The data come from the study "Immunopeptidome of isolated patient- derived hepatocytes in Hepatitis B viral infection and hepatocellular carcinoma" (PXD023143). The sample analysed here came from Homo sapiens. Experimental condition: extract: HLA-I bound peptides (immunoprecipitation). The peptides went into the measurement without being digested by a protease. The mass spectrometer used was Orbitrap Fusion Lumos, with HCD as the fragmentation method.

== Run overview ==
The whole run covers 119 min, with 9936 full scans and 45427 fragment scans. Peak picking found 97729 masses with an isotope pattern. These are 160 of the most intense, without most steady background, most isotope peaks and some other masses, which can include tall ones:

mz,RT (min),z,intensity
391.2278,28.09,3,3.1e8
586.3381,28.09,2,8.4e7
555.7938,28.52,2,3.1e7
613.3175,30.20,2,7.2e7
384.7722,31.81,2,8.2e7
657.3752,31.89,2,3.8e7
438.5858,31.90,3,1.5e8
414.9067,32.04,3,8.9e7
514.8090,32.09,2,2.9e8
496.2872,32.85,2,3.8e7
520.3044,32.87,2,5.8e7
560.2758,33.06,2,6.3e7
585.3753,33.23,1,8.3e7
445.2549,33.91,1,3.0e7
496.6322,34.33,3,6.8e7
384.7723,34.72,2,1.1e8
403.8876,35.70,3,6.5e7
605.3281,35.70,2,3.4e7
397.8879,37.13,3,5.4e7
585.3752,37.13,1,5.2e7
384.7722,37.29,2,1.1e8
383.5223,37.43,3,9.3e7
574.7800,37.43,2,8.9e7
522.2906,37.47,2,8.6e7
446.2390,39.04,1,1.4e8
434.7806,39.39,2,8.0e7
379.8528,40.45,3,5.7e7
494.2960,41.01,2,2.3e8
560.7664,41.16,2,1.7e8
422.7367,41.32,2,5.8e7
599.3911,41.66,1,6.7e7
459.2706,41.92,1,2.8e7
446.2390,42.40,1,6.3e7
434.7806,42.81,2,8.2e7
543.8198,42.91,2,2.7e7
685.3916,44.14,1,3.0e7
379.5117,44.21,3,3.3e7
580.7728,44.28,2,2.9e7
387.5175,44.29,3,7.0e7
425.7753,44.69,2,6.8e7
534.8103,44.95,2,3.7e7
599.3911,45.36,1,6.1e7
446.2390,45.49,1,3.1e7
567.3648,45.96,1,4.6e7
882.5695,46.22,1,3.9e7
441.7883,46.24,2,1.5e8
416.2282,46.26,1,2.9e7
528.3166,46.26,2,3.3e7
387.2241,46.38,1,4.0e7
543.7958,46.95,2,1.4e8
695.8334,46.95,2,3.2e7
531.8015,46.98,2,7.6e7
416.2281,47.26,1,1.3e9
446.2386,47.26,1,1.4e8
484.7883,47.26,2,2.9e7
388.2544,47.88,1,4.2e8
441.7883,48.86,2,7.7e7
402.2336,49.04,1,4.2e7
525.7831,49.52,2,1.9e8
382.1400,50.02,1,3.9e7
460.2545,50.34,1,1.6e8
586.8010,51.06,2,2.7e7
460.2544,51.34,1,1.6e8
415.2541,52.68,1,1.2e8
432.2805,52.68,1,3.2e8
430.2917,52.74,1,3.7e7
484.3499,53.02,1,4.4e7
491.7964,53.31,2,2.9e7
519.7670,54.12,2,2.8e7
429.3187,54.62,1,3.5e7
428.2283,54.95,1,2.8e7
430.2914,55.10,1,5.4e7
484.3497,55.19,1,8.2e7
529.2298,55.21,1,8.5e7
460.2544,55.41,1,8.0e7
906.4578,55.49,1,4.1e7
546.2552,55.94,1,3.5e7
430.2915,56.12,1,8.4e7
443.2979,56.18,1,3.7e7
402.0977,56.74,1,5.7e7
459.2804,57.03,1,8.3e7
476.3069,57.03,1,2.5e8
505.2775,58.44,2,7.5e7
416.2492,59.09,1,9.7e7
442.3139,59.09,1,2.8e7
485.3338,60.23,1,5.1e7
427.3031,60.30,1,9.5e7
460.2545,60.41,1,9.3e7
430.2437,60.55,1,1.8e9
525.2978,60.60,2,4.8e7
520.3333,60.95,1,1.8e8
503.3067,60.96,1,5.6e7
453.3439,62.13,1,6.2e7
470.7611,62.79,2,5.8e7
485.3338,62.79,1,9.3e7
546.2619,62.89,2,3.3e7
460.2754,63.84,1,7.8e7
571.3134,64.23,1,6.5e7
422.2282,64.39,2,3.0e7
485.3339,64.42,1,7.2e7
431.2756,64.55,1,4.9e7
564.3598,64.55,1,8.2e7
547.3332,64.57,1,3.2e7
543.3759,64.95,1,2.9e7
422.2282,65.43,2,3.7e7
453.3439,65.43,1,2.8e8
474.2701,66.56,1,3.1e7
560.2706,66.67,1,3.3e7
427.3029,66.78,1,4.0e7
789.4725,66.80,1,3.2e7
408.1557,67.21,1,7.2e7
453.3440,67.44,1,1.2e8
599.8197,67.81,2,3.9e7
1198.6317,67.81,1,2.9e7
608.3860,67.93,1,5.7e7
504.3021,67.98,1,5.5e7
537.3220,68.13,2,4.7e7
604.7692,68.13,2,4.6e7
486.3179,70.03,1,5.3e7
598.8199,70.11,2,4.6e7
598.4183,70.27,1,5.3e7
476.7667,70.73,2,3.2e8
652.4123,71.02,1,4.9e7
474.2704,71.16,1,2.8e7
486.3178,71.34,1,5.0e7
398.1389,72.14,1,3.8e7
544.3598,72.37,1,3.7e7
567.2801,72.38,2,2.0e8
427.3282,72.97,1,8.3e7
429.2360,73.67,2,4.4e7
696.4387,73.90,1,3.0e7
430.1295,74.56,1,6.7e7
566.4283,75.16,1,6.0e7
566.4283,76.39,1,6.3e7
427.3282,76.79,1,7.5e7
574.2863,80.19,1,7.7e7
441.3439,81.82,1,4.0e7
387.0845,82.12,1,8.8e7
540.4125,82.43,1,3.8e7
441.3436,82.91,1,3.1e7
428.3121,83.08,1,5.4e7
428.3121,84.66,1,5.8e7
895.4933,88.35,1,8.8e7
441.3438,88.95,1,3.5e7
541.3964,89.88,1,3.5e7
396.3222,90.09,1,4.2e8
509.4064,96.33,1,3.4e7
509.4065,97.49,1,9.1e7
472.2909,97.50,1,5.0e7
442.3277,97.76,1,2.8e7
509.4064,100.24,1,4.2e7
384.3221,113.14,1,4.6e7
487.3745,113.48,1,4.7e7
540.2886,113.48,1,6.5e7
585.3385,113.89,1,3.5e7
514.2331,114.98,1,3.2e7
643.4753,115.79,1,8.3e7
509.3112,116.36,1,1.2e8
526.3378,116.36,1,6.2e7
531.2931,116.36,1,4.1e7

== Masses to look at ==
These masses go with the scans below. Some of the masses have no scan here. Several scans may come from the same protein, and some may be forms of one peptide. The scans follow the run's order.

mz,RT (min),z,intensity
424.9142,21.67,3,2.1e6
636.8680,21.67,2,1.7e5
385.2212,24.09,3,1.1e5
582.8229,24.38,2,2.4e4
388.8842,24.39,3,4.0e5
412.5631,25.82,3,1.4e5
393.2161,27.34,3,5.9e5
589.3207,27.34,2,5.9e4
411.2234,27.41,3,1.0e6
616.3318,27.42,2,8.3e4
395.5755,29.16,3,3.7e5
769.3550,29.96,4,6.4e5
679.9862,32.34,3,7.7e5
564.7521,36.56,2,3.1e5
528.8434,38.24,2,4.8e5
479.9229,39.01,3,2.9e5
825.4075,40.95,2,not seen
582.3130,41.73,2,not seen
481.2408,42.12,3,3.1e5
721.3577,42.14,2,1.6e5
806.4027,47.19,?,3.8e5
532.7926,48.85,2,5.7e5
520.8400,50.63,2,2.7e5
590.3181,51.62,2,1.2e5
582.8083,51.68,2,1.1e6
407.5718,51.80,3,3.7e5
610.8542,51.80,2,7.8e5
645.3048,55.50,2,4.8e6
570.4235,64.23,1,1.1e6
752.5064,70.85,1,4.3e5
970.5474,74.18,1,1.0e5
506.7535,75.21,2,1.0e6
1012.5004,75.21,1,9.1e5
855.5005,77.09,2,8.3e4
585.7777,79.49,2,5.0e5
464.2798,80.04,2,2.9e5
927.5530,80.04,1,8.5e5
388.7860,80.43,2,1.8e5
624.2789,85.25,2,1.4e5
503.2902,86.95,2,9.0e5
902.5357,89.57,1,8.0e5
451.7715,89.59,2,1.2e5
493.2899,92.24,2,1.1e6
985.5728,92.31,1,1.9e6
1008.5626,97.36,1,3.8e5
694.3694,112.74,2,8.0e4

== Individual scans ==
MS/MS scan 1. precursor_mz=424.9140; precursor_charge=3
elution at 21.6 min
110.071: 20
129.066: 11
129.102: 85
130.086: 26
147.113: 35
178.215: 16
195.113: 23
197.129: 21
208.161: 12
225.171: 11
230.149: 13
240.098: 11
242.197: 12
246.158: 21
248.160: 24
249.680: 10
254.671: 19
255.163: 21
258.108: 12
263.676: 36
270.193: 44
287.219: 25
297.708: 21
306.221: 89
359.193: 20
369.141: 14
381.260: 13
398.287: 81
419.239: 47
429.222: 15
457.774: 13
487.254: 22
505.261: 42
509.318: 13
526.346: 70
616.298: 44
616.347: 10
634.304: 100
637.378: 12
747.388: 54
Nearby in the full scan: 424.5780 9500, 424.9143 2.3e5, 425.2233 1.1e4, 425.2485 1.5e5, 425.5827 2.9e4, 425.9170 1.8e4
Match: RLKQIEEQTK
Conf.: 0.99
From: Moesin (MSN, P26038)
Assignments: 634.304 = y5 | 129.102 = y1-H2O | 398.287 = b3 | 526.346 = b4 | 747.388 = y6 | 419.239 = prec-NH3^3 | 616.298 = y5-H2O | 270.193 = b2 | 505.261 = y4 | 263.676 = b4^2 | 147.113 = y1 | 130.086 = y1-NH3 | 248.160 = y2 | 487.254 = y4-H2O | 255.163 = b4-NH3^2 | 359.193 = y3-NH3 | 254.671 = b4-H2O^2 | 429.222 = y7-H2O^2 | 230.149 = y2-H2O | 381.260 = b3-NH3 | 509.318 = b4-NH3 | 242.197 = a2 | 258.108 = int EQ | 240.098 = int EQ-H2O

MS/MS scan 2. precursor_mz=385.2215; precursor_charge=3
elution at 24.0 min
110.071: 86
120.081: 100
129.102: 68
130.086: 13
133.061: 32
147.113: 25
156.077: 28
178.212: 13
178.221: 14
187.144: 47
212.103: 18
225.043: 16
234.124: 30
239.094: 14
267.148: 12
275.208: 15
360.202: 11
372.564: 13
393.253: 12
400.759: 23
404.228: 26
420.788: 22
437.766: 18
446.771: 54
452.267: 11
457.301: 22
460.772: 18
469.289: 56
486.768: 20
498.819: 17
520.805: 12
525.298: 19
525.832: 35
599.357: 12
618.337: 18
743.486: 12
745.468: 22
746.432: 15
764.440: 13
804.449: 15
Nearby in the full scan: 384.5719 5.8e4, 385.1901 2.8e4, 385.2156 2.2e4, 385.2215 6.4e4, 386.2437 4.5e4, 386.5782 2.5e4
Match: NFFAKRDKK
Conf.: 0.90
From: Protein CDV3 homolog (CDV3, Q9UKY7)
Assignments: 120.081 = F immonium | 129.102 = y1-H2O | 446.771 = y7^2 | 234.124 = a2 | 147.113 = y1 | 745.468 = y6 | 437.766 = y7-H2O^2 | 275.208 = y2 | 130.086 = y1-NH3

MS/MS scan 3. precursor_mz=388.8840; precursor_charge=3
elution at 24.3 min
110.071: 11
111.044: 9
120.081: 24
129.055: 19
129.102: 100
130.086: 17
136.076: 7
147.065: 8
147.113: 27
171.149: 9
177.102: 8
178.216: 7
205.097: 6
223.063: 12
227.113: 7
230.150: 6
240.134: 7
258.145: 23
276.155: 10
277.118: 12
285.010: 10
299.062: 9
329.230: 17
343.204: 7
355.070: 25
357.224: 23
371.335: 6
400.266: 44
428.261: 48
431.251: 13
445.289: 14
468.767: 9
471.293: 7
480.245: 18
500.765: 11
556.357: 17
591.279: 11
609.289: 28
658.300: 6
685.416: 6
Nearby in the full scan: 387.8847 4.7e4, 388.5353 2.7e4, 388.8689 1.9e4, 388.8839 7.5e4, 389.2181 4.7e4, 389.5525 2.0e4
Match: RSIAKEGFEK
Conf.: 0.99
From: 60 kDa heat shock protein, mitochondrial (HSPD1, P10809)
Assignments: 129.102 = y1-H2O | 428.261 = b4 | 400.266 = a4 | 609.289 = y5 | 147.113 = y1 | 120.081 = F immonium | 357.224 = b3 | 258.145 = y2-H2O | 480.245 = y4 | 130.086 = y1-NH3 | 329.230 = a3 | 556.357 = b5 | 277.118 = int FE | 500.765 = b9-H2O^2 | 591.279 = y5-H2O | 276.155 = y2 | 177.102 = int GF-CO | 227.113 = b2-NH3 | 343.204 = b6^2 | 205.097 = int GF

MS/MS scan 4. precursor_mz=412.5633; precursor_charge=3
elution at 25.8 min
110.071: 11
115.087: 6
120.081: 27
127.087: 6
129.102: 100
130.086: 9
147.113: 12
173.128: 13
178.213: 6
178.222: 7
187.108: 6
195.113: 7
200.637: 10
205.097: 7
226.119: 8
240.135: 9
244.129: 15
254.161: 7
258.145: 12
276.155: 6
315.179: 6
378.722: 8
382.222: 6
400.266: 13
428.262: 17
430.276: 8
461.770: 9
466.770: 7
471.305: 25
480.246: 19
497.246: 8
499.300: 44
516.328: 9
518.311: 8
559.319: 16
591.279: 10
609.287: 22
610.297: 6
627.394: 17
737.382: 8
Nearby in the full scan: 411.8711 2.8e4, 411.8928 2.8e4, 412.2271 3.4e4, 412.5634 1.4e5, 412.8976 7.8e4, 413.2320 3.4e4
Against scan 3, this peptide measures about 71.04 Da heavier. Shared peaks include that scan's y1, y2, y4 and y5. Shifted by that mass, divided by the ion's charge: that scan's b3 to 428.262 (b4 here), b4 to 499.300 (b5 here), b5 to 627.394 (b6 here), b6^2 to 378.722 (b7^2 here).
Match: ARSIAKEGFEK
Conf.: 0.99
From: 60 kDa heat shock protein, mitochondrial (HSPD1, P10809)
Assignments: 129.102 = y1-H2O | 499.300 = b5 | 120.081 = F immonium | 471.305 = a5 | 609.287 = y5 | 480.246 = y4 | 627.394 = b6 | 428.262 = b4 | 400.266 = a4 | 147.113 = y1 | 258.145 = y2-H2O | 591.279 = y5-H2O | 130.086 = y1-NH3 | 378.722 = b7^2 | 737.382 = y6 | 276.155 = y2 | 315.179 = b3

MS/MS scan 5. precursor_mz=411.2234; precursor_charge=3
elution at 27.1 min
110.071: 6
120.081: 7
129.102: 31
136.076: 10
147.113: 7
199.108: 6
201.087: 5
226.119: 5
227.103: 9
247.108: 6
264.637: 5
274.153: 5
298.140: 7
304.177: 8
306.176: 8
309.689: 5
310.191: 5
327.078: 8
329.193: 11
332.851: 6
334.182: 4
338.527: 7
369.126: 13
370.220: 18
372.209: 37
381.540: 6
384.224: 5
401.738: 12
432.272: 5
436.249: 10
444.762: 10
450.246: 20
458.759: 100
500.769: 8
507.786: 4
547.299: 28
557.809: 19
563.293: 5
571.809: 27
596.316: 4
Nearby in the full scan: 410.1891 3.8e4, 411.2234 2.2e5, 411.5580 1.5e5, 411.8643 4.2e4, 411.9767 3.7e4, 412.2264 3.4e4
Match: RFKDVRNPEA
Conf.: 0.99
From: CUE domain-containing protein 2 (CUEDC2, Q9H467)
Assignments: 458.759 = b7^2 | 547.299 = b4 | 571.809 = b9^2 | 450.246 = b7-NH3^2 | 370.220 = int VRN | 401.738 = b6^2 | 227.103 = int PE | 304.177 = b2 | 298.140 = y3-H2O | 120.081 = F immonium | 199.108 = int PE-CO | 274.153 = b4^2 | 563.293 = b9-NH3^2 | 432.272 = b3 | 201.087 = y2-H2O | 334.182 = y6-H2O^2

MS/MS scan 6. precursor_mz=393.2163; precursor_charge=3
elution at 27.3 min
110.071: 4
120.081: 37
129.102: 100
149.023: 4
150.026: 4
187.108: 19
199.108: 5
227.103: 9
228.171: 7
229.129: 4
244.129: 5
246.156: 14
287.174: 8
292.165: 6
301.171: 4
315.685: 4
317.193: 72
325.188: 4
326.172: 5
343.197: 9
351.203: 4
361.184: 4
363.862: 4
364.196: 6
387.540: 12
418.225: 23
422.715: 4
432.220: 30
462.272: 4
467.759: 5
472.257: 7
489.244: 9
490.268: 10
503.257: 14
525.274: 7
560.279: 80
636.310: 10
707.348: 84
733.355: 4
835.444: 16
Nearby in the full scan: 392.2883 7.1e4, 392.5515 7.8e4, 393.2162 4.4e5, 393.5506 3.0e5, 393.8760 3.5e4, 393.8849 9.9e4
Match: KDVKFGADARA
Conf.: 0.99
From: 60 kDa heat shock protein, mitochondrial (HSPD1, P10809)
Assignments: 707.348 = y7 | 560.279 = y6 | 317.193 = y3 | 120.081 = F immonium | 432.220 = y4 | 418.225 = y8^2 | 835.444 = y8 | 503.257 = y5 | 246.156 = y2 | 387.540 = prec-NH3^3 | 490.268 = int DVKF | 227.103 = b2-NH3 | 343.197 = b3 | 525.274 = y10^2 | 228.171 = int VK | 467.759 = y9^2 | 326.172 = b3-NH3 | 244.129 = b2 | 229.129 = y2-NH3 | 325.188 = b3-H2O | 301.171 = b5-NH3^2 | 422.715 = b8-NH3^2

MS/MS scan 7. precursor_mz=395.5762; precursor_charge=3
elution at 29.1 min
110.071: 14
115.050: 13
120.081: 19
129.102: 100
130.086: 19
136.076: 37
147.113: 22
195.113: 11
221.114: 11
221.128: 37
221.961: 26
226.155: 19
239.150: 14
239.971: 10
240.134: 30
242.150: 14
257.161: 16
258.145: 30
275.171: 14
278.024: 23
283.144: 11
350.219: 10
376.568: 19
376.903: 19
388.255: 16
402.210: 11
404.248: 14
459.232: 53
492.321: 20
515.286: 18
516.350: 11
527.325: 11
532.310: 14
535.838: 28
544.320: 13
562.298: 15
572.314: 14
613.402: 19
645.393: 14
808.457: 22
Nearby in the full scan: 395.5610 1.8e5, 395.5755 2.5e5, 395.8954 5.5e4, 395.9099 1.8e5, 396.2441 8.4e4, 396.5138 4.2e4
Match: GGSTRIPKIQK
Conf.: 0.99
From: Heat shock cognate 71 kDa protein (HSPA8, P11142) (or a close relative)
Assignments: 129.102 = y1-H2O | 459.232 = b5 | 258.145 = y2-NH3 | 535.838 = y9^2 | 147.113 = y1 | 492.321 = y8^2 | 376.903 = y10^3 isotope | 376.568 = y10^3 | 613.402 = y5 | 130.086 = y1-NH3 | 257.161 = y2-H2O | 388.255 = y3 | 275.171 = y2 | 572.314 = b6 | 544.320 = a6 | 115.050 = b2 | 516.350 = y4 | 221.114 = b5-H2O^2 | 527.325 = y9-NH3^2 | 402.210 = int GSTR

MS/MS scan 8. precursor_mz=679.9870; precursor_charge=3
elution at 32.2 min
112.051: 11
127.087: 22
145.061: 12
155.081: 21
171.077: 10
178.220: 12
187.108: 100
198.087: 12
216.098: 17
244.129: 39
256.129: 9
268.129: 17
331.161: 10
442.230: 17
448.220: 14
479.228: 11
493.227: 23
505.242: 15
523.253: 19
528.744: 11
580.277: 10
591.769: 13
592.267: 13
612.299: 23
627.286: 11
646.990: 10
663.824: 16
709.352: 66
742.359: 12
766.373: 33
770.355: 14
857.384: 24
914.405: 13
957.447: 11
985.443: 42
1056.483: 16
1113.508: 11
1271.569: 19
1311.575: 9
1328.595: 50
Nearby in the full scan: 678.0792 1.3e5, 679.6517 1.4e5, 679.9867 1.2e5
Match: QDLKNEGEAAASGGGPPSGGAPA
Conf.: 0.90
From: Cyclin-dependent kinase 5 activator 2 (CDK5R2, Q13319)
Assignments: 187.108 = y2 | 1328.595 = b14 | 985.443 = b9 | 493.227 = b9^2 | 1271.569 = b13 | 216.098 = a2 | 1056.483 = b10 | 914.405 = b8 | 627.286 = b13-H2O^2 | 528.744 = b10^2 | 957.447 = a9 | 1311.575 = b14-NH3

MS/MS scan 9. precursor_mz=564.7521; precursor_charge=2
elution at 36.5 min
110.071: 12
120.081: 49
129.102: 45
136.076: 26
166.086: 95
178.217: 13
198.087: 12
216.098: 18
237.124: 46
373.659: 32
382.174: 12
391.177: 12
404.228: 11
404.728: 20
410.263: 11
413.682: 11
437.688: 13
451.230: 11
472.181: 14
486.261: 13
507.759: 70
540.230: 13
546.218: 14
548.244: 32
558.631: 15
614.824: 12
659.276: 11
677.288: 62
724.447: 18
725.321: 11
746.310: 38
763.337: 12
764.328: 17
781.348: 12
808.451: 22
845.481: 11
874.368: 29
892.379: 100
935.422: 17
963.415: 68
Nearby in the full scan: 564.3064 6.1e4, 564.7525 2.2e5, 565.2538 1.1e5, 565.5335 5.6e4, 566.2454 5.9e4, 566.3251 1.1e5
Match: HPPSEESQAF
Conf.: 0.99
From: Phosphatidylinositol 4,5-bisphosphate 3-kinase catalytic subunit gamma isoform (PIK3CG, P48736)
Assignments: 892.379 = b8 | 166.086 = y1 | 963.415 = b9 | 677.288 = b6 | 120.081 = F immonium | 237.124 = y2 | 746.310 = b7-H2O | 373.659 = b7-H2O^2 | 548.244 = b5 | 874.368 = b8-H2O | 216.098 = int SQ | 764.328 = b7 | 935.422 = a9 | 540.230 = int PPSEE | 437.688 = b8-H2O^2 | 110.071 = H immonium | 198.087 = int SQ-H2O | 659.276 = b6-H2O

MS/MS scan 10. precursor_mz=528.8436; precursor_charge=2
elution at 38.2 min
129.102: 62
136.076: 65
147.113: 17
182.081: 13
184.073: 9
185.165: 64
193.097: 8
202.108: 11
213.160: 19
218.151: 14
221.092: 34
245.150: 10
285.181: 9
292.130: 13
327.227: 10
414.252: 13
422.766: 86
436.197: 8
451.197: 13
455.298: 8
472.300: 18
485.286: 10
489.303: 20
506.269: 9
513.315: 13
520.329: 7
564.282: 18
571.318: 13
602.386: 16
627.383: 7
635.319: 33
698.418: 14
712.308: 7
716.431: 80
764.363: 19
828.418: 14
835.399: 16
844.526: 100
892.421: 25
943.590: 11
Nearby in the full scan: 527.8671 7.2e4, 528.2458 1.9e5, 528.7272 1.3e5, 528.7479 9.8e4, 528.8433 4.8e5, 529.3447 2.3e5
Match: LVKNLGTIAK
Conf.: 0.99
From: Endoplasmin (HSP90B1, P14625)
Assignments: 844.526 = y8 | 422.766 = y8^2 | 716.431 = y7 | 185.165 = a2 | 129.102 = y1-H2O | 489.303 = y5 | 213.160 = b2 | 472.300 = y9^2 | 147.113 = y1 | 602.386 = y6 | 698.418 = y7-H2O | 218.151 = y2 | 414.252 = y8-NH3^2 | 943.590 = y9 | 455.298 = b4 | 520.329 = prec-NH3^2

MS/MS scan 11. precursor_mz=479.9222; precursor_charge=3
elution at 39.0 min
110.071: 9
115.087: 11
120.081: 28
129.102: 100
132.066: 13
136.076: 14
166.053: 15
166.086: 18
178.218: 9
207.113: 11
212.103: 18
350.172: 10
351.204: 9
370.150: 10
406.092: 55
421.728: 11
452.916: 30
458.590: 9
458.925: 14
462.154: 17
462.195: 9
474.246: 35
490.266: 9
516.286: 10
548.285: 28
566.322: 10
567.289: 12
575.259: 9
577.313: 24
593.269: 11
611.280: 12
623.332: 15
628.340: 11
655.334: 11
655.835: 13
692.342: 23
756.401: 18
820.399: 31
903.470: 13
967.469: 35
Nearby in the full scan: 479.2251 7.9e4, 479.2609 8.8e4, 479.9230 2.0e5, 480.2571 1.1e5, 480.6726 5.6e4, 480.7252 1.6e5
Compared with scan 6, this peptide measures about 260.12 Da heavier. Moved by the same mass, divided by the ion's charge: scan 6's y3 to 577.313 (y5 here), y4 to 692.342 (y6 here), y6 to 820.399 (y8 here), y7 to 967.469 (y9 here), y8^2 to 548.285 (y10^2 here).
Match: KDVKFGADARALM(ox)
Conf.: 0.99
From: 60 kDa heat shock protein, mitochondrial (HSPD1, P10809)
Assignments: 474.246 = prec-NH3^3 | 967.469 = y9 | 820.399 = y8 | 548.285 = y10^2 | 120.081 = F immonium | 577.313 = y5 | 692.342 = y6 | 756.401 = y8-CH4SO | 166.053 = y1 | 623.332 = y12-CH4SO^2 | 458.925 = prec-CH4SO^3 isotope | 903.470 = y9-CH4SO | 655.835 = y12^2 isotope | 628.340 = b12-NH3^2 | 655.334 = y12^2 | 516.286 = y10-CH4SO^2 | 350.172 = y3 | 458.590 = prec-CH4SO^3 | 490.266 = int DVKF

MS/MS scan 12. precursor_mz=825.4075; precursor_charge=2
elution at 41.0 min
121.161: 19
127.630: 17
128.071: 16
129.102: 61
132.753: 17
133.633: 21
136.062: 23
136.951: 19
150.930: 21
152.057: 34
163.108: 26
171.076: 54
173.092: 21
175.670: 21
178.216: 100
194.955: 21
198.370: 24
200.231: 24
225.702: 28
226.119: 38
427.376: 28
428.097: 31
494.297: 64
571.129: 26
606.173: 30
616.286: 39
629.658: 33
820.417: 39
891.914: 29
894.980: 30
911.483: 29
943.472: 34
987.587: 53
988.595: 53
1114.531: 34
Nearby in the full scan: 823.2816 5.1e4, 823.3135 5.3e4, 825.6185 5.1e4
Match: no reliable match

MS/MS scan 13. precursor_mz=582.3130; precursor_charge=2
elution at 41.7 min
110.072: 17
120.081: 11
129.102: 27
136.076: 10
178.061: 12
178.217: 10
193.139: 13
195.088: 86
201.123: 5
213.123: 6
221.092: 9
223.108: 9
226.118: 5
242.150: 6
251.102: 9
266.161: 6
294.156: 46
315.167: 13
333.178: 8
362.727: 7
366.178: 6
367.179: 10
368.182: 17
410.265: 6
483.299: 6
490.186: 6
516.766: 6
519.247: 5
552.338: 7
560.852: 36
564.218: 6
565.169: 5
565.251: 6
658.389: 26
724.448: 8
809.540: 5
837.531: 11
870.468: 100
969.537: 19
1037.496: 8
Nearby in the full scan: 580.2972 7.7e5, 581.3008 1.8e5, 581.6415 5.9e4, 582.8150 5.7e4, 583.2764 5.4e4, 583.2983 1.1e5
Match: GHVPDQREII
Conf.: 0.90
From: Phosphoenolpyruvate carboxykinase [GTP], mitochondrial (PCK2, Q16822)
Assignments: 870.468 = y7 | 195.088 = b2 | 294.156 = b3 | 658.389 = y5 | 969.537 = y8 | 110.072 = H immonium | 266.161 = a3 | 516.766 = b9^2

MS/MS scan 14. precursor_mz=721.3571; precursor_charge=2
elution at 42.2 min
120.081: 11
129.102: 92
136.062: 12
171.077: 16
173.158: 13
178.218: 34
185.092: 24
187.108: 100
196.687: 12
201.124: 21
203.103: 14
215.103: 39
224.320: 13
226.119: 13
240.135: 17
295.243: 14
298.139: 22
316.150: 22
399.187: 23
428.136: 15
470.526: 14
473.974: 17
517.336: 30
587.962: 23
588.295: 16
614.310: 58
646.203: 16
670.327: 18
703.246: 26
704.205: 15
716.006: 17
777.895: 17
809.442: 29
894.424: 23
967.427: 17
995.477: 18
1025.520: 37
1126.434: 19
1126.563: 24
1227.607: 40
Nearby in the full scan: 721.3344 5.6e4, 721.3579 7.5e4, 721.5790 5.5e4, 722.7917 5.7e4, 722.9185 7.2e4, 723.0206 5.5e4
Match: DVTTSEYEKEKL
Conf.: 0.90
From: 60 kDa heat shock protein, mitochondrial (HSPD1, P10809)
Assignments: 187.108 = a2 | 614.310 = y10^2 | 1227.607 = y10 | 215.103 = b2 | 1025.520 = y8 | 517.336 = y4 | 809.442 = y6 | 185.092 = int TT-H2O | 1126.563 = y9 | 399.187 = b4-H2O | 298.139 = b3-H2O | 316.150 = b3 | 201.124 = int VT | 203.103 = int TT

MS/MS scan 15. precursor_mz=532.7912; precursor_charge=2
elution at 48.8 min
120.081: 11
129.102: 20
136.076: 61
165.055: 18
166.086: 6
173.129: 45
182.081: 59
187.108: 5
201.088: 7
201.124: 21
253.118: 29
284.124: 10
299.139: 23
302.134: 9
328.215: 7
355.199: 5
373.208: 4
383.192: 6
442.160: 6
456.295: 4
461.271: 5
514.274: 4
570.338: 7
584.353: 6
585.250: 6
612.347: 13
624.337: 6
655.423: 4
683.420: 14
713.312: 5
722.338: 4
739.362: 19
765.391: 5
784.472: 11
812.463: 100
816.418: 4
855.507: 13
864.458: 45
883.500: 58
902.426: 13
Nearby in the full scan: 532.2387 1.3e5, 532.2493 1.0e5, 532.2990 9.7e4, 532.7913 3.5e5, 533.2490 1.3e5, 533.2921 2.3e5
Match: TVVRNLEAY
Conf.: 0.99
From: Eukaryotic translation initiation factor 2D (EIF2D, P41214)
Assignments: 812.463 = b7 | 136.076 = Y immonium | 182.081 = y1 | 883.500 = b8 | 864.458 = y7 | 173.129 = a2 | 253.118 = y2 | 201.124 = b2 | 683.420 = b6 | 855.507 = a8 | 784.472 = a7 | 201.088 = int EA | 570.338 = b5 | 765.391 = y6 | 655.423 = a6 | 456.295 = b4

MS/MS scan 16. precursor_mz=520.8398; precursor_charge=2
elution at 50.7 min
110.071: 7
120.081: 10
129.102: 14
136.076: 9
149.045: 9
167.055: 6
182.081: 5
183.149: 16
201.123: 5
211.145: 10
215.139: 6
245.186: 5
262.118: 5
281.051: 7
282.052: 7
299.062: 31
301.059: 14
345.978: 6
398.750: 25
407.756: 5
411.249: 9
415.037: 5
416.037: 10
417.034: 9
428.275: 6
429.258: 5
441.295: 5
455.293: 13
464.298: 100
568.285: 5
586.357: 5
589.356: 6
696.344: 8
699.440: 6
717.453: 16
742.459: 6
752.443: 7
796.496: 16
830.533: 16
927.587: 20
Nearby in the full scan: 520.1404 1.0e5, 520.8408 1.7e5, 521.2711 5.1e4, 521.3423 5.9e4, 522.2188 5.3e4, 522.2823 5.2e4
Match: IPLKDKTLI
Conf.: 0.95
From: Tyrosine-protein kinase JAK1 (JAK1, P23458)
Assignments: 464.298 = y8^2 | 398.750 = b7^2 | 927.587 = y8 | 796.496 = b7 | 717.453 = y6 | 183.149 = a2 | 830.533 = y7 | 455.293 = b8^2 | 211.145 = b2 | 215.139 = int TL | 699.440 = y6-H2O | 589.356 = y5 | 245.186 = y2

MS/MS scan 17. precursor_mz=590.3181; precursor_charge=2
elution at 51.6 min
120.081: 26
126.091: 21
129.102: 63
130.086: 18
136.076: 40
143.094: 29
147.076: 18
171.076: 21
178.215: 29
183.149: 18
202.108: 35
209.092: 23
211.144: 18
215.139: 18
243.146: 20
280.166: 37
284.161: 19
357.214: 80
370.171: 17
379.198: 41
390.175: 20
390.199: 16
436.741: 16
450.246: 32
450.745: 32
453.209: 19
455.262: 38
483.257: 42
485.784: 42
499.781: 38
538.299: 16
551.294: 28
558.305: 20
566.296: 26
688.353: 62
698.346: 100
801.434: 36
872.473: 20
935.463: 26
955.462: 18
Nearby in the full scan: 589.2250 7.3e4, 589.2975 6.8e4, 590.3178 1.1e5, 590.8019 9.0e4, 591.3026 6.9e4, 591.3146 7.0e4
Match: (pyro)-QPVALHRNVY
Conf.: 0.99
From: YEATS domain-containing protein 2 (YEATS2, Q9ULM3)
Assignments: 688.353 = y5 | 379.198 = b4 | 136.076 = Y immonium | 499.781 = b9^2 | 280.166 = a3 | 801.434 = y6 | 450.745 = b8^2 isotope | 450.246 = b8^2 | 551.294 = y4 | 209.092 = b2 | 872.473 = y7 | 436.741 = y7^2

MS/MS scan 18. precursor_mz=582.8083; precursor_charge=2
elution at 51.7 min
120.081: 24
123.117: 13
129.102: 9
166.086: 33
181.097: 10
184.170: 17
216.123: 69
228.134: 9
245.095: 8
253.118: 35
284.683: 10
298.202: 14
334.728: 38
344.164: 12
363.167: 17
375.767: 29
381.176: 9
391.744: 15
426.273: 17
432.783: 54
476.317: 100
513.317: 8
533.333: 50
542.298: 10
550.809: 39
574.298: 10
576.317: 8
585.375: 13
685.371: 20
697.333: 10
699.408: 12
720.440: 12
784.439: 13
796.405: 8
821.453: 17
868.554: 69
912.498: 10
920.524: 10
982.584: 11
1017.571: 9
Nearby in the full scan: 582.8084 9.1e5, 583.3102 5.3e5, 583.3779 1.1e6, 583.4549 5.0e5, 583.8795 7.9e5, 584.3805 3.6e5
Match: M(ox)PVNKVVQSF
Conf.: 0.99
From: YEATS domain-containing protein 2 (YEATS2, Q9ULM3)
Assignments: 550.809 = prec-CH4SO^2 | 253.118 = y2 | 166.086 = y1 | 120.081 = F immonium | 685.371 = b6 | 821.453 = y7 | 363.167 = y3-H2O | 784.439 = b7 | 720.440 = b7-CH4SO | 344.164 = b3 | 181.097 = b2-CH4SO | 912.498 = b8 | 574.298 = prec-NH3^2 | 920.524 = y8 | 381.176 = y3 | 1017.571 = y9 | 245.095 = b2

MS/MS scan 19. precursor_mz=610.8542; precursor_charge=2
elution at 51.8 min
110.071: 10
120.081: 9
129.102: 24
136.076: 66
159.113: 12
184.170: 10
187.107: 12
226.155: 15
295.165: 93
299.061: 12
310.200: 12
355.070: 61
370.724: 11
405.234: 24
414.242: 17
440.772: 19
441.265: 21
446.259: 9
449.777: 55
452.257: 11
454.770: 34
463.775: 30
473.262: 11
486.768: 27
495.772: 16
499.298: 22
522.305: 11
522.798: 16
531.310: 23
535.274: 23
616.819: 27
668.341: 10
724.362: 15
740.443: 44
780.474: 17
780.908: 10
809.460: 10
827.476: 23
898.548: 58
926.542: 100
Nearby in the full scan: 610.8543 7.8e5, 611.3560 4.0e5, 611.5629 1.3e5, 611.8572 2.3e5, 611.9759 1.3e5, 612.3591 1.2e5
Match: RVKDIQSVYL
Conf.: 0.90
From: Protein artemis (DCLRE1C, Q96SD1)
Assignments: 926.542 = b8 | 295.165 = y2 | 136.076 = Y immonium | 898.548 = a8 | 740.443 = b6 | 454.770 = b8-H2O^2 | 463.775 = b8^2 | 405.234 = b7-H2O^2 | 827.476 = b7 | 499.298 = b4 | 414.242 = b7^2 | 159.113 = int SV-CO | 187.107 = int SV | 370.724 = b6^2 | 809.460 = b7-H2O

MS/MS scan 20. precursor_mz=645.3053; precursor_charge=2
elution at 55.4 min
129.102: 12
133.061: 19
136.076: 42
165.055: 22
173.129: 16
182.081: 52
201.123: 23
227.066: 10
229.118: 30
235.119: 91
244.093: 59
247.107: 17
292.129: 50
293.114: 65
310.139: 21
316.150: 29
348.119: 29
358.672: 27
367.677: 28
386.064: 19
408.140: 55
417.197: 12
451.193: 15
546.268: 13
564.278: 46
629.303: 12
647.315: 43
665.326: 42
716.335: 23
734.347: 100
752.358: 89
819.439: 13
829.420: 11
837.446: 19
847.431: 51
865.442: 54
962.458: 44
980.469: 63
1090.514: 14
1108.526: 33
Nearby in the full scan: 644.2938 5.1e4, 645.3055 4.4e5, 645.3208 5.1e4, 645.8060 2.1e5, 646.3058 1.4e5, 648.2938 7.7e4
Match: HPTDITSLDQY
Conf.: 0.99
From: Endoplasmin (HSP90B1, P14625)
Assignments: 734.347 = b7-H2O | 235.119 = b2 | 752.358 = b7 | 293.114 = y2-NH3 | 980.469 = b9 | 244.093 = int DQ | 408.140 = y3-NH3 | 865.442 = b8 | 182.081 = y1 | 847.431 = b8-H2O | 292.129 = y2-H2O | 564.278 = b5 | 962.458 = b9-H2O | 647.315 = b6-H2O | 665.326 = b6 | 136.076 = Y immonium | 1108.526 = b10 | 229.118 = int DI | 316.150 = int SLD | 367.677 = b7-H2O^2 | 201.123 = int SL | 310.139 = y2 | 837.446 = a8 | 173.129 = int SL-CO | 451.193 = b4 | 1090.514 = b10-H2O | 546.268 = b5-H2O | 417.197 = int DITS

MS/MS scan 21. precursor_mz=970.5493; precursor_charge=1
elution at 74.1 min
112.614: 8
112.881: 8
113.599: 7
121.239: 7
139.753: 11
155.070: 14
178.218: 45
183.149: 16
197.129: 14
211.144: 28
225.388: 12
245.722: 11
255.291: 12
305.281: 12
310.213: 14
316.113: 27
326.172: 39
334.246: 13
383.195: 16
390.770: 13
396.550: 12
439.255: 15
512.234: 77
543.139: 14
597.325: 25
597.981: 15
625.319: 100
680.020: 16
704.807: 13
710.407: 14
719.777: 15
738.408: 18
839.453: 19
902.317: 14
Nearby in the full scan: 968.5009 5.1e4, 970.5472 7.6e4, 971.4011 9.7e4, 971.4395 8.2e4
Match: IPVEGEITI
Conf.: 0.90
From: Protein YIPF6 (YIPF6, Q96EC8)
Assignments: 625.319 = b6 | 512.234 = int PVEGE | 326.172 = int PVE | 211.144 = b2 | 316.113 = int EGE | 597.325 = a6 | 839.453 = b8 | 738.408 = b7 | 383.195 = int PVEG | 183.149 = a2 | 439.255 = b4 | 710.407 = a7 | 310.213 = b3

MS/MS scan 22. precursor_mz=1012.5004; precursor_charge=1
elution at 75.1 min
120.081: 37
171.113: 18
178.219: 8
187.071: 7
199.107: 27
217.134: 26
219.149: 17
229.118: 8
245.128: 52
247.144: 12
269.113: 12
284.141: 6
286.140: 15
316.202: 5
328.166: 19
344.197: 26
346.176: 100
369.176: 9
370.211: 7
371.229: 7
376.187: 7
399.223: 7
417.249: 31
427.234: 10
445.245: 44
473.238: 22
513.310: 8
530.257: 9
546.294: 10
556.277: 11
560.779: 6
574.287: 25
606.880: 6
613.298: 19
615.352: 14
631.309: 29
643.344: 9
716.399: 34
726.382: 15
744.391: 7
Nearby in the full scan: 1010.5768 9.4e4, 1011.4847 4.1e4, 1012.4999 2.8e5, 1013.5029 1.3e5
Match: TPFVEGLSY
Conf.: 0.99
From: Protein Tob2 (TOB2, Q14106)
Assignments: 346.176 = b3 | 245.128 = int PF | 445.245 = b4 | 120.081 = F immonium | 716.399 = a7 | 417.249 = a4 | 631.309 = b6 | 199.107 = b2 | 344.197 = int PFV | 217.134 = int PF-CO | 574.287 = b5 | 473.238 = int PFVE | 613.298 = b6-H2O | 171.113 = a2 | 219.149 = int FV-CO | 726.382 = b7-H2O | 286.140 = int VEG | 269.113 = y2 | 247.144 = int FV | 556.277 = b5-H2O | 546.294 = a5 | 427.234 = b4-H2O | 643.344 = int PFVEGL | 530.257 = int PFVEG | 229.118 = int VE | 744.391 = b7 | 376.187 = int FVE | 187.071 = int EG | 399.223 = int VEGL

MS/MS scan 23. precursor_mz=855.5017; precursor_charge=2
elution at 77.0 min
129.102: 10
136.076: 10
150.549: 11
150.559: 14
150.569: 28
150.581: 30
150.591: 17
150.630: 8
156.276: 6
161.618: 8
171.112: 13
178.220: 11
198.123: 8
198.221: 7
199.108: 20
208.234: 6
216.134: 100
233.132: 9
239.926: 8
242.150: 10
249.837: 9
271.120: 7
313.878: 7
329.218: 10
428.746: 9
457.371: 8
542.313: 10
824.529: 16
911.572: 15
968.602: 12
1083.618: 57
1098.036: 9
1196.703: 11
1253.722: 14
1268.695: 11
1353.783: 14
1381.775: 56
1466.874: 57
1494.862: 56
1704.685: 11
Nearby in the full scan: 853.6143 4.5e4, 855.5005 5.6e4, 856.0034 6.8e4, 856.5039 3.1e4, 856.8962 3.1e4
Match: IQTLRVLSGDLGQLPT-(amid)
Conf.: 0.99
From: Phosphoenolpyruvate carboxykinase [GTP], mitochondrial (PCK2, Q16822)
Assignments: 216.134 = y2 | 1466.874 = a14 | 1083.618 = b10 | 1494.862 = b14 | 1381.775 = b13 | 824.529 = b7 | 911.572 = b8 | 1253.722 = b12 | 1353.783 = a13 | 171.112 = int LG | 968.602 = b9 | 1196.703 = b11 | 242.150 = b2 | 542.313 = b10^2 | 329.218 = y3 | 198.123 = y2-H2O

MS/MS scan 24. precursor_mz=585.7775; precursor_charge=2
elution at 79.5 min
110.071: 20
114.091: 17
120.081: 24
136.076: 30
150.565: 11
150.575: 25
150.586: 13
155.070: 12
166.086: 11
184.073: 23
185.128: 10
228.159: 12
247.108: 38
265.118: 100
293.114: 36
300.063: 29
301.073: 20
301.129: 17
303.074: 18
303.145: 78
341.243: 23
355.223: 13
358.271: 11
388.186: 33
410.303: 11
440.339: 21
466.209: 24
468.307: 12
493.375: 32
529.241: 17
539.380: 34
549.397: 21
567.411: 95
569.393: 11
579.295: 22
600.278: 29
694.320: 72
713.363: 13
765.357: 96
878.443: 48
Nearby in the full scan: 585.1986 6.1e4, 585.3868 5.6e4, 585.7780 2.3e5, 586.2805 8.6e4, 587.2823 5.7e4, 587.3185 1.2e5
Match: EYLADLYHF
Conf.: 0.99
From: Bargin (BARGIN, Q6ZT62) (or a close relative)
Assignments: 265.118 = a2 | 765.357 = y6 | 303.145 = y2 | 694.320 = y5 | 878.443 = y7 | 293.114 = b2 | 388.186 = b3-H2O | 136.076 = Y immonium | 466.209 = y3 | 120.081 = F immonium | 579.295 = y4 | 110.071 = H immonium | 529.241 = int DLYH | 301.129 = int YH | 166.086 = y1 | 185.128 = int LA

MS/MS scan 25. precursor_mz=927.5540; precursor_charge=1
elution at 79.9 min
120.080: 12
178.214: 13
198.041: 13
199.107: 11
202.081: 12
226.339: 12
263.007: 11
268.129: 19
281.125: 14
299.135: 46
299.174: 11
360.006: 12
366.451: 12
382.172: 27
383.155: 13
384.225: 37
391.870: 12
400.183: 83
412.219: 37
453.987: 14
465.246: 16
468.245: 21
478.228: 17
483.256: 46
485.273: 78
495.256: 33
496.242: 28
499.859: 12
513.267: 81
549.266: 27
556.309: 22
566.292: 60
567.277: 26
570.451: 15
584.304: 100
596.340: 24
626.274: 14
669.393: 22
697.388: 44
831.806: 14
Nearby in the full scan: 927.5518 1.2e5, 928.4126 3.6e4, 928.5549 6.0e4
Match: TPSNIAIVL
Conf.: 0.99
From: Bargin (BARGIN, Q6ZT62) (or a close relative)
Assignments: 584.304 = b6 | 400.183 = b4 | 513.267 = b5 | 485.273 = a5 | 566.292 = b6-H2O | 299.135 = int PSN | 483.256 = int PSNIA | 697.388 = b7 | 412.219 = int PSNI | 495.256 = b5-H2O | 496.242 = b5-NH3 | 382.172 = b4-H2O | 567.277 = b6-NH3 | 596.340 = int PSNIAI | 556.309 = a6 | 669.393 = a7 | 281.125 = int PSN-H2O | 383.155 = b4-NH3 | 202.081 = int SN | 199.107 = b2

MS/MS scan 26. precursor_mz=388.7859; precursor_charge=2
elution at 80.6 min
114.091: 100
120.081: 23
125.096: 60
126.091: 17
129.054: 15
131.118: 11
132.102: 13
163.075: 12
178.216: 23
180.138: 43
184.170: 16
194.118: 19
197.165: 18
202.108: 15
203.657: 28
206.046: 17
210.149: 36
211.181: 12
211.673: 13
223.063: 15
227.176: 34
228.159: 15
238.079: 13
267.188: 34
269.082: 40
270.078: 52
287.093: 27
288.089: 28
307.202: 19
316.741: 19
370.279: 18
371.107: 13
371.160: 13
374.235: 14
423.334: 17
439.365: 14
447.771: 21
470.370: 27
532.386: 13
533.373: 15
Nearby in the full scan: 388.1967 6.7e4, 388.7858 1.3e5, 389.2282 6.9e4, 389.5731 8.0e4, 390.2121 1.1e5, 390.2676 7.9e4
Match: unassigned

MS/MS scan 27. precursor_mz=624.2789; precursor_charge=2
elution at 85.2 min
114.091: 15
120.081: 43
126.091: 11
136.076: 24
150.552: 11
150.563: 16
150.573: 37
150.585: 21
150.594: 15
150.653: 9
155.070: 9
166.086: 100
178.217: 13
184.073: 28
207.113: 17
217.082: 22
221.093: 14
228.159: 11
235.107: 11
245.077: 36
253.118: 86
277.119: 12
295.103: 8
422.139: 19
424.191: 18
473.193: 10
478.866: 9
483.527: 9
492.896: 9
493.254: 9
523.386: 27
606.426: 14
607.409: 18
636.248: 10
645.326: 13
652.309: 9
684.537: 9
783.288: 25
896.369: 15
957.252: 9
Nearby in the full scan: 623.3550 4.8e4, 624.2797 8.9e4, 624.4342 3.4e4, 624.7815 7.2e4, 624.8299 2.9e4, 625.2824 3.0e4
Match: DEVEYM(ox)LVSF
Conf.: 0.99
From: Glutamate--cysteine ligase catalytic subunit (GCLC, P48506)
Assignments: 166.086 = y1 | 253.118 = y2 | 120.081 = F immonium | 245.077 = b2 | 783.288 = b6 | 136.076 = Y immonium | 217.082 = a2 | 424.191 = int YM(ox)L | 896.369 = b7 | 235.107 = y2-H2O | 473.193 = b4 | 636.248 = b5

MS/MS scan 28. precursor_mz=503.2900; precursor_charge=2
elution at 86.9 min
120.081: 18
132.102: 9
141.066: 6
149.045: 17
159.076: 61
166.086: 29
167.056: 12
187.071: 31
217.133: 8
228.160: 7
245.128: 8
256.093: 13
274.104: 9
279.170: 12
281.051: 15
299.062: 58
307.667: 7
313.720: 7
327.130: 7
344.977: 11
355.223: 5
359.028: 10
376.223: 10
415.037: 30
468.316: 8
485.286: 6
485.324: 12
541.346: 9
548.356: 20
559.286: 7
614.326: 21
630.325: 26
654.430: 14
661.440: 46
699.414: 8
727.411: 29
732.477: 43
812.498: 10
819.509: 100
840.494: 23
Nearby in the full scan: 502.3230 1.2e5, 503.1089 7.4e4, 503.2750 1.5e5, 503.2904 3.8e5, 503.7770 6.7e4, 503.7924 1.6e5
Match: DASALRILF
Conf.: 0.99
From: Exportin-2 (CSE1L, P55060)
Assignments: 819.509 = y7 | 159.076 = a2 | 661.440 = y5 | 732.477 = y6 | 187.071 = b2 | 727.411 = b7 | 166.086 = y1 | 840.494 = b8 | 614.326 = b6 | 548.356 = y4 | 120.081 = F immonium | 256.093 = b3-H2O | 279.170 = y2 | 812.498 = a8 | 274.104 = b3 | 699.414 = a7 | 327.130 = b4-H2O | 307.667 = b6^2

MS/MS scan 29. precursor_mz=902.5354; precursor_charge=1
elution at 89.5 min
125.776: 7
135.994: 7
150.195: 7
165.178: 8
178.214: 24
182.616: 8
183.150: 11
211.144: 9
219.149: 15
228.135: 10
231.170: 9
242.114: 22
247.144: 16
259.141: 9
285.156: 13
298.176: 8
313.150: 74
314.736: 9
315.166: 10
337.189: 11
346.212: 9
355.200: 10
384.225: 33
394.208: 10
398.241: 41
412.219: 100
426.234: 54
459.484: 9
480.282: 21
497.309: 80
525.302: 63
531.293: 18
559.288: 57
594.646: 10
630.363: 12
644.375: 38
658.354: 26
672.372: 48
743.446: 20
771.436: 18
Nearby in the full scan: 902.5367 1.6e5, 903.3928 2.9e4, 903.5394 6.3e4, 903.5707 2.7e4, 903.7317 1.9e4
Match: LPSGAVFVI
Conf.: 0.98
From: N-acetylgalactosamine kinase (GALK2, Q01415)
Assignments: 412.219 = int PSGAV | 497.309 = a6 | 313.150 = int PSGA | 525.302 = b6 | 559.288 = int PSGAVF | 426.234 = b5 | 672.372 = b7 | 398.241 = a5 | 644.375 = a7 | 242.114 = int PSG | 743.446 = a8 | 771.436 = b8 | 337.189 = b4-H2O | 183.150 = a2 | 228.135 = int GAV | 315.166 = int SGAV | 355.200 = b4 | 211.144 = b2 | 346.212 = int VFV | 231.170 = y2 | 298.176 = b3

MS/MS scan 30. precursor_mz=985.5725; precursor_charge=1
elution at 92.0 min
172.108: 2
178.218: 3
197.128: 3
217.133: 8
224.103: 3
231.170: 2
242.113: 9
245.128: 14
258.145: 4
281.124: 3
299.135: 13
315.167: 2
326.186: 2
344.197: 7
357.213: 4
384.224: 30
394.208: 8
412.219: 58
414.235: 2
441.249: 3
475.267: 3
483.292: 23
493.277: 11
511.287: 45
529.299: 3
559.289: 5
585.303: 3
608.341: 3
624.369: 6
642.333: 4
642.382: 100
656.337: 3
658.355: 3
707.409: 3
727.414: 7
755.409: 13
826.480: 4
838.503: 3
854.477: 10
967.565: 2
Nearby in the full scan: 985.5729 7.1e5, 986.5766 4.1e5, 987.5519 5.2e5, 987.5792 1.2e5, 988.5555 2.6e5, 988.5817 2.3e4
Match: FPVPGSGLVL
Conf.: 0.99
From: Lysosome-associated membrane glycoprotein 2 (LAMP2, P13473)
Assignments: 642.382 = y7 | 412.219 = int PGSGL | 511.287 = int PGSGLV | 245.128 = b2 | 299.135 = int PGSG | 755.409 = b8 | 854.477 = b9 | 242.113 = int PGS | 217.133 = a2 | 727.414 = a8 | 344.197 = b3 | 624.369 = y7-H2O | 826.480 = a9 | 357.213 = int SGLV | 258.145 = int SGL | 224.103 = int PGS-H2O | 585.303 = b6 | 197.128 = int PV | 441.249 = b4 | 838.503 = y9 | 315.167 = int GSGL | 231.170 = y2 | 967.565 = prec-H2O

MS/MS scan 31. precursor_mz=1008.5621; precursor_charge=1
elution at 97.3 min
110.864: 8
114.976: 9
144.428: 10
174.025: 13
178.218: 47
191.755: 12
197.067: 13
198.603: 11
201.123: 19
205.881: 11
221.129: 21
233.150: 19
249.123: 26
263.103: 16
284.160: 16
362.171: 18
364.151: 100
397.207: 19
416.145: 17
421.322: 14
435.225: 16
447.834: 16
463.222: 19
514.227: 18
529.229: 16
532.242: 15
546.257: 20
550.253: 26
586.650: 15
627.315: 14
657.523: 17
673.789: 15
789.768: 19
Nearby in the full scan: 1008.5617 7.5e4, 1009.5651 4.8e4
Match: TFDVSLLTI
Conf.: 0.65
Alternative assignments: TFDVSILTI, 0.30
The sequence fits with Ile and with Leu.
From: Heat shock cognate 71 kDa protein (HSPA8, P11142) (or a close relative)
Assignments (top candidate): 364.151 = b3 | 249.123 = b2 | 550.253 = b5 | 221.129 = a2 | 463.222 = b4 | 233.150 = y2 | 362.171 = int FDV | 435.225 = a4 | 532.242 = b5-H2O

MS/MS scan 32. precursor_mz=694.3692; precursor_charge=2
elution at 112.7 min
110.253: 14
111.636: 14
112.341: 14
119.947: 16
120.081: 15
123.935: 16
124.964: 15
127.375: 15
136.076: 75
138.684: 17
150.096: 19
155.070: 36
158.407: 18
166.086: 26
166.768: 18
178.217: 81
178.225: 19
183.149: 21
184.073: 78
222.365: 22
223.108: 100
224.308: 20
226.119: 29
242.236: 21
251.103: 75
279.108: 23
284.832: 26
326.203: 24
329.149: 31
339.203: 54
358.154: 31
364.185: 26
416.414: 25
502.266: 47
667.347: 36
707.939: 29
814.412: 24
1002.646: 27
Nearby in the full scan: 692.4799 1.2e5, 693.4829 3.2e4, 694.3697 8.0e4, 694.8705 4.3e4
Match: SYIPLFPQLYF
Conf.: 0.50
Alternative assignments: SYIPIFPQLYF, 0.50
The sequence fits with Ile and with Leu.
From: Very-long-chain (3R)-3-hydroxyacyl-CoA dehydratase 1 (HACD1, B0YJ81) (or a close relative)
Assignments (top candidate): 223.108 = a2 | 251.103 = b2 | 136.076 = Y immonium | 339.203 = int PQL | 502.266 = int PQLY | 667.347 = y5 | 329.149 = y2 | 166.086 = y1 | 364.185 = b3 | 814.412 = y6 | 120.081 = F immonium

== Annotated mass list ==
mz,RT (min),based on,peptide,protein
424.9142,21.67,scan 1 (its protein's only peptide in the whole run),RLKQIEEQTK,MSN (rests on one peptide)
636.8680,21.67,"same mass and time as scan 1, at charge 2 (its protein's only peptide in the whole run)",RLKQIEEQTK,MSN (rests on one peptide)
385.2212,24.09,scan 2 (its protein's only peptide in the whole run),NFFAKRDKK,CDV3 (rests on one peptide)
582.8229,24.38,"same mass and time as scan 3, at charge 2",RSIAKEGFEK,HSPD1
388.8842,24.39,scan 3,RSIAKEGFEK,HSPD1
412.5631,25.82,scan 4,ARSIAKEGFEK,HSPD1
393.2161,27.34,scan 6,KDVKFGADARA,HSPD1
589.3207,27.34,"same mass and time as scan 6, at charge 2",KDVKFGADARA,HSPD1
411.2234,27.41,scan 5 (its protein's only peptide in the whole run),RFKDVRNPEA,CUEDC2 (rests on one peptide)
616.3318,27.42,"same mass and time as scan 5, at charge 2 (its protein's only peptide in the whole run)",RFKDVRNPEA,CUEDC2 (rests on one peptide)
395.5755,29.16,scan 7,GGSTRIPKIQK,HSPA8 (or a close relative)
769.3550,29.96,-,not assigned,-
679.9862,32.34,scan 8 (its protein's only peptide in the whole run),QDLKNEGEAAASGGGPPSGGAPA,CDK5R2 (rests on one peptide)
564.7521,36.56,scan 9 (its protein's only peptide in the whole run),HPPSEESQAF,PIK3CG (rests on one peptide)
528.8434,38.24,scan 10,LVKNLGTIAK,HSP90B1
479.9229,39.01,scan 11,KDVKFGADARALM(ox),HSPD1
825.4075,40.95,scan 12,not assigned,-
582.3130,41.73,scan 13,GHVPDQREII,PCK2
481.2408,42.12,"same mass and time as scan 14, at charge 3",DVTTSEYEKEKL,HSPD1
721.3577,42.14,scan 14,DVTTSEYEKEKL,HSPD1
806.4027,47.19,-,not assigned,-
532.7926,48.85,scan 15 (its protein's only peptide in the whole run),TVVRNLEAY,EIF2D (rests on one peptide)
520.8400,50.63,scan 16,IPLKDKTLI,JAK1
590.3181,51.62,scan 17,(pyro)-QPVALHRNVY,YEATS2
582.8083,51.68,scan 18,M(ox)PVNKVVQSF,YEATS2
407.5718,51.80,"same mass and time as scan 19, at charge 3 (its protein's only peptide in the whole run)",RVKDIQSVYL,DCLRE1C (rests on one peptide)
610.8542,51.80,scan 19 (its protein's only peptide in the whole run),RVKDIQSVYL,DCLRE1C (rests on one peptide)
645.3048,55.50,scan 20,HPTDITSLDQY,HSP90B1
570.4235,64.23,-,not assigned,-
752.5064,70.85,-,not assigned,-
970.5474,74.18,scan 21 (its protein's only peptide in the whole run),IPVEGEITI,YIPF6 (rests on one peptide)
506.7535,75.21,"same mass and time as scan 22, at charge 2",TPFVEGLSY,TOB2
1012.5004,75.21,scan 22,TPFVEGLSY,TOB2
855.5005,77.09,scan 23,IQTLRVLSGDLGQLPT-(amid),PCK2
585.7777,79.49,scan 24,EYLADLYHF,BARGIN (or a close relative)
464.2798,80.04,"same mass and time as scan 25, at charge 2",TPSNIAIVL,BARGIN (or a close relative)
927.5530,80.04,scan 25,TPSNIAIVL,BARGIN (or a close relative)
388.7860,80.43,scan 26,not assigned,-
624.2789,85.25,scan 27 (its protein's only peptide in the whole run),DEVEYM(ox)LVSF,GCLC (rests on one peptide)
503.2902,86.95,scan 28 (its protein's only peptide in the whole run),DASALRILF,CSE1L (rests on one peptide)
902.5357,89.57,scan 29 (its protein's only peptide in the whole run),LPSGAVFVI,GALK2 (rests on one peptide)
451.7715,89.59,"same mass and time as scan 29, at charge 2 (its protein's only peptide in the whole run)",LPSGAVFVI,GALK2 (rests on one peptide)
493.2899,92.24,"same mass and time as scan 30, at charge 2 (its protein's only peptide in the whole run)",FPVPGSGLVL,LAMP2 (rests on one peptide)
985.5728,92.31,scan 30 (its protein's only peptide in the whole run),FPVPGSGLVL,LAMP2 (rests on one peptide)
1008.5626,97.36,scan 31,TFDVSLLTI (I or L uncertain),HSPA8 (or a close relative)
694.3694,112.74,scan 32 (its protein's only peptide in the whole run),SYIPLFPQLYF (I or L uncertain),HACD1 (or a close relative) (rests on one peptide)

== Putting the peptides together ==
- Scans 3, 4, 6, 11 and 14: 5 peptides of 60 kDa heat shock protein, mitochondrial (HSPD1, P10809). These scans cover residues 28-40, 120-130 and 379-390 of its 573 residues.
- Scans 7 and 31: 2 peptides of Heat shock cognate 71 kDa protein (HSPA8, P11142). These scans cover residues 204-212 and 338-348 of its 646 residues. Each could also come from a close relative.
- Scans 10 and 20: 2 peptides of Endoplasmin (HSP90B1, P14625). These scans cover residues 159-168 and 517-527 of its 803 residues.
- Scans 13 and 23: 2 peptides of Phosphoenolpyruvate carboxykinase [GTP], mitochondrial (PCK2, Q16822). These scans cover residues 27-42 and 238-247 of its 640 residues.
- Scans 17 and 18: 2 peptides of YEATS domain-containing protein 2 (YEATS2, Q9ULM3). These scans cover residues 1071-1080 and 1343-1352 of its 1422 residues.
- Scans 24 and 25: 2 peptides of Bargin (BARGIN, Q6ZT62). These scans cover residues 216-224 and 427-435 of its 677 residues. Each could also come from a close relative.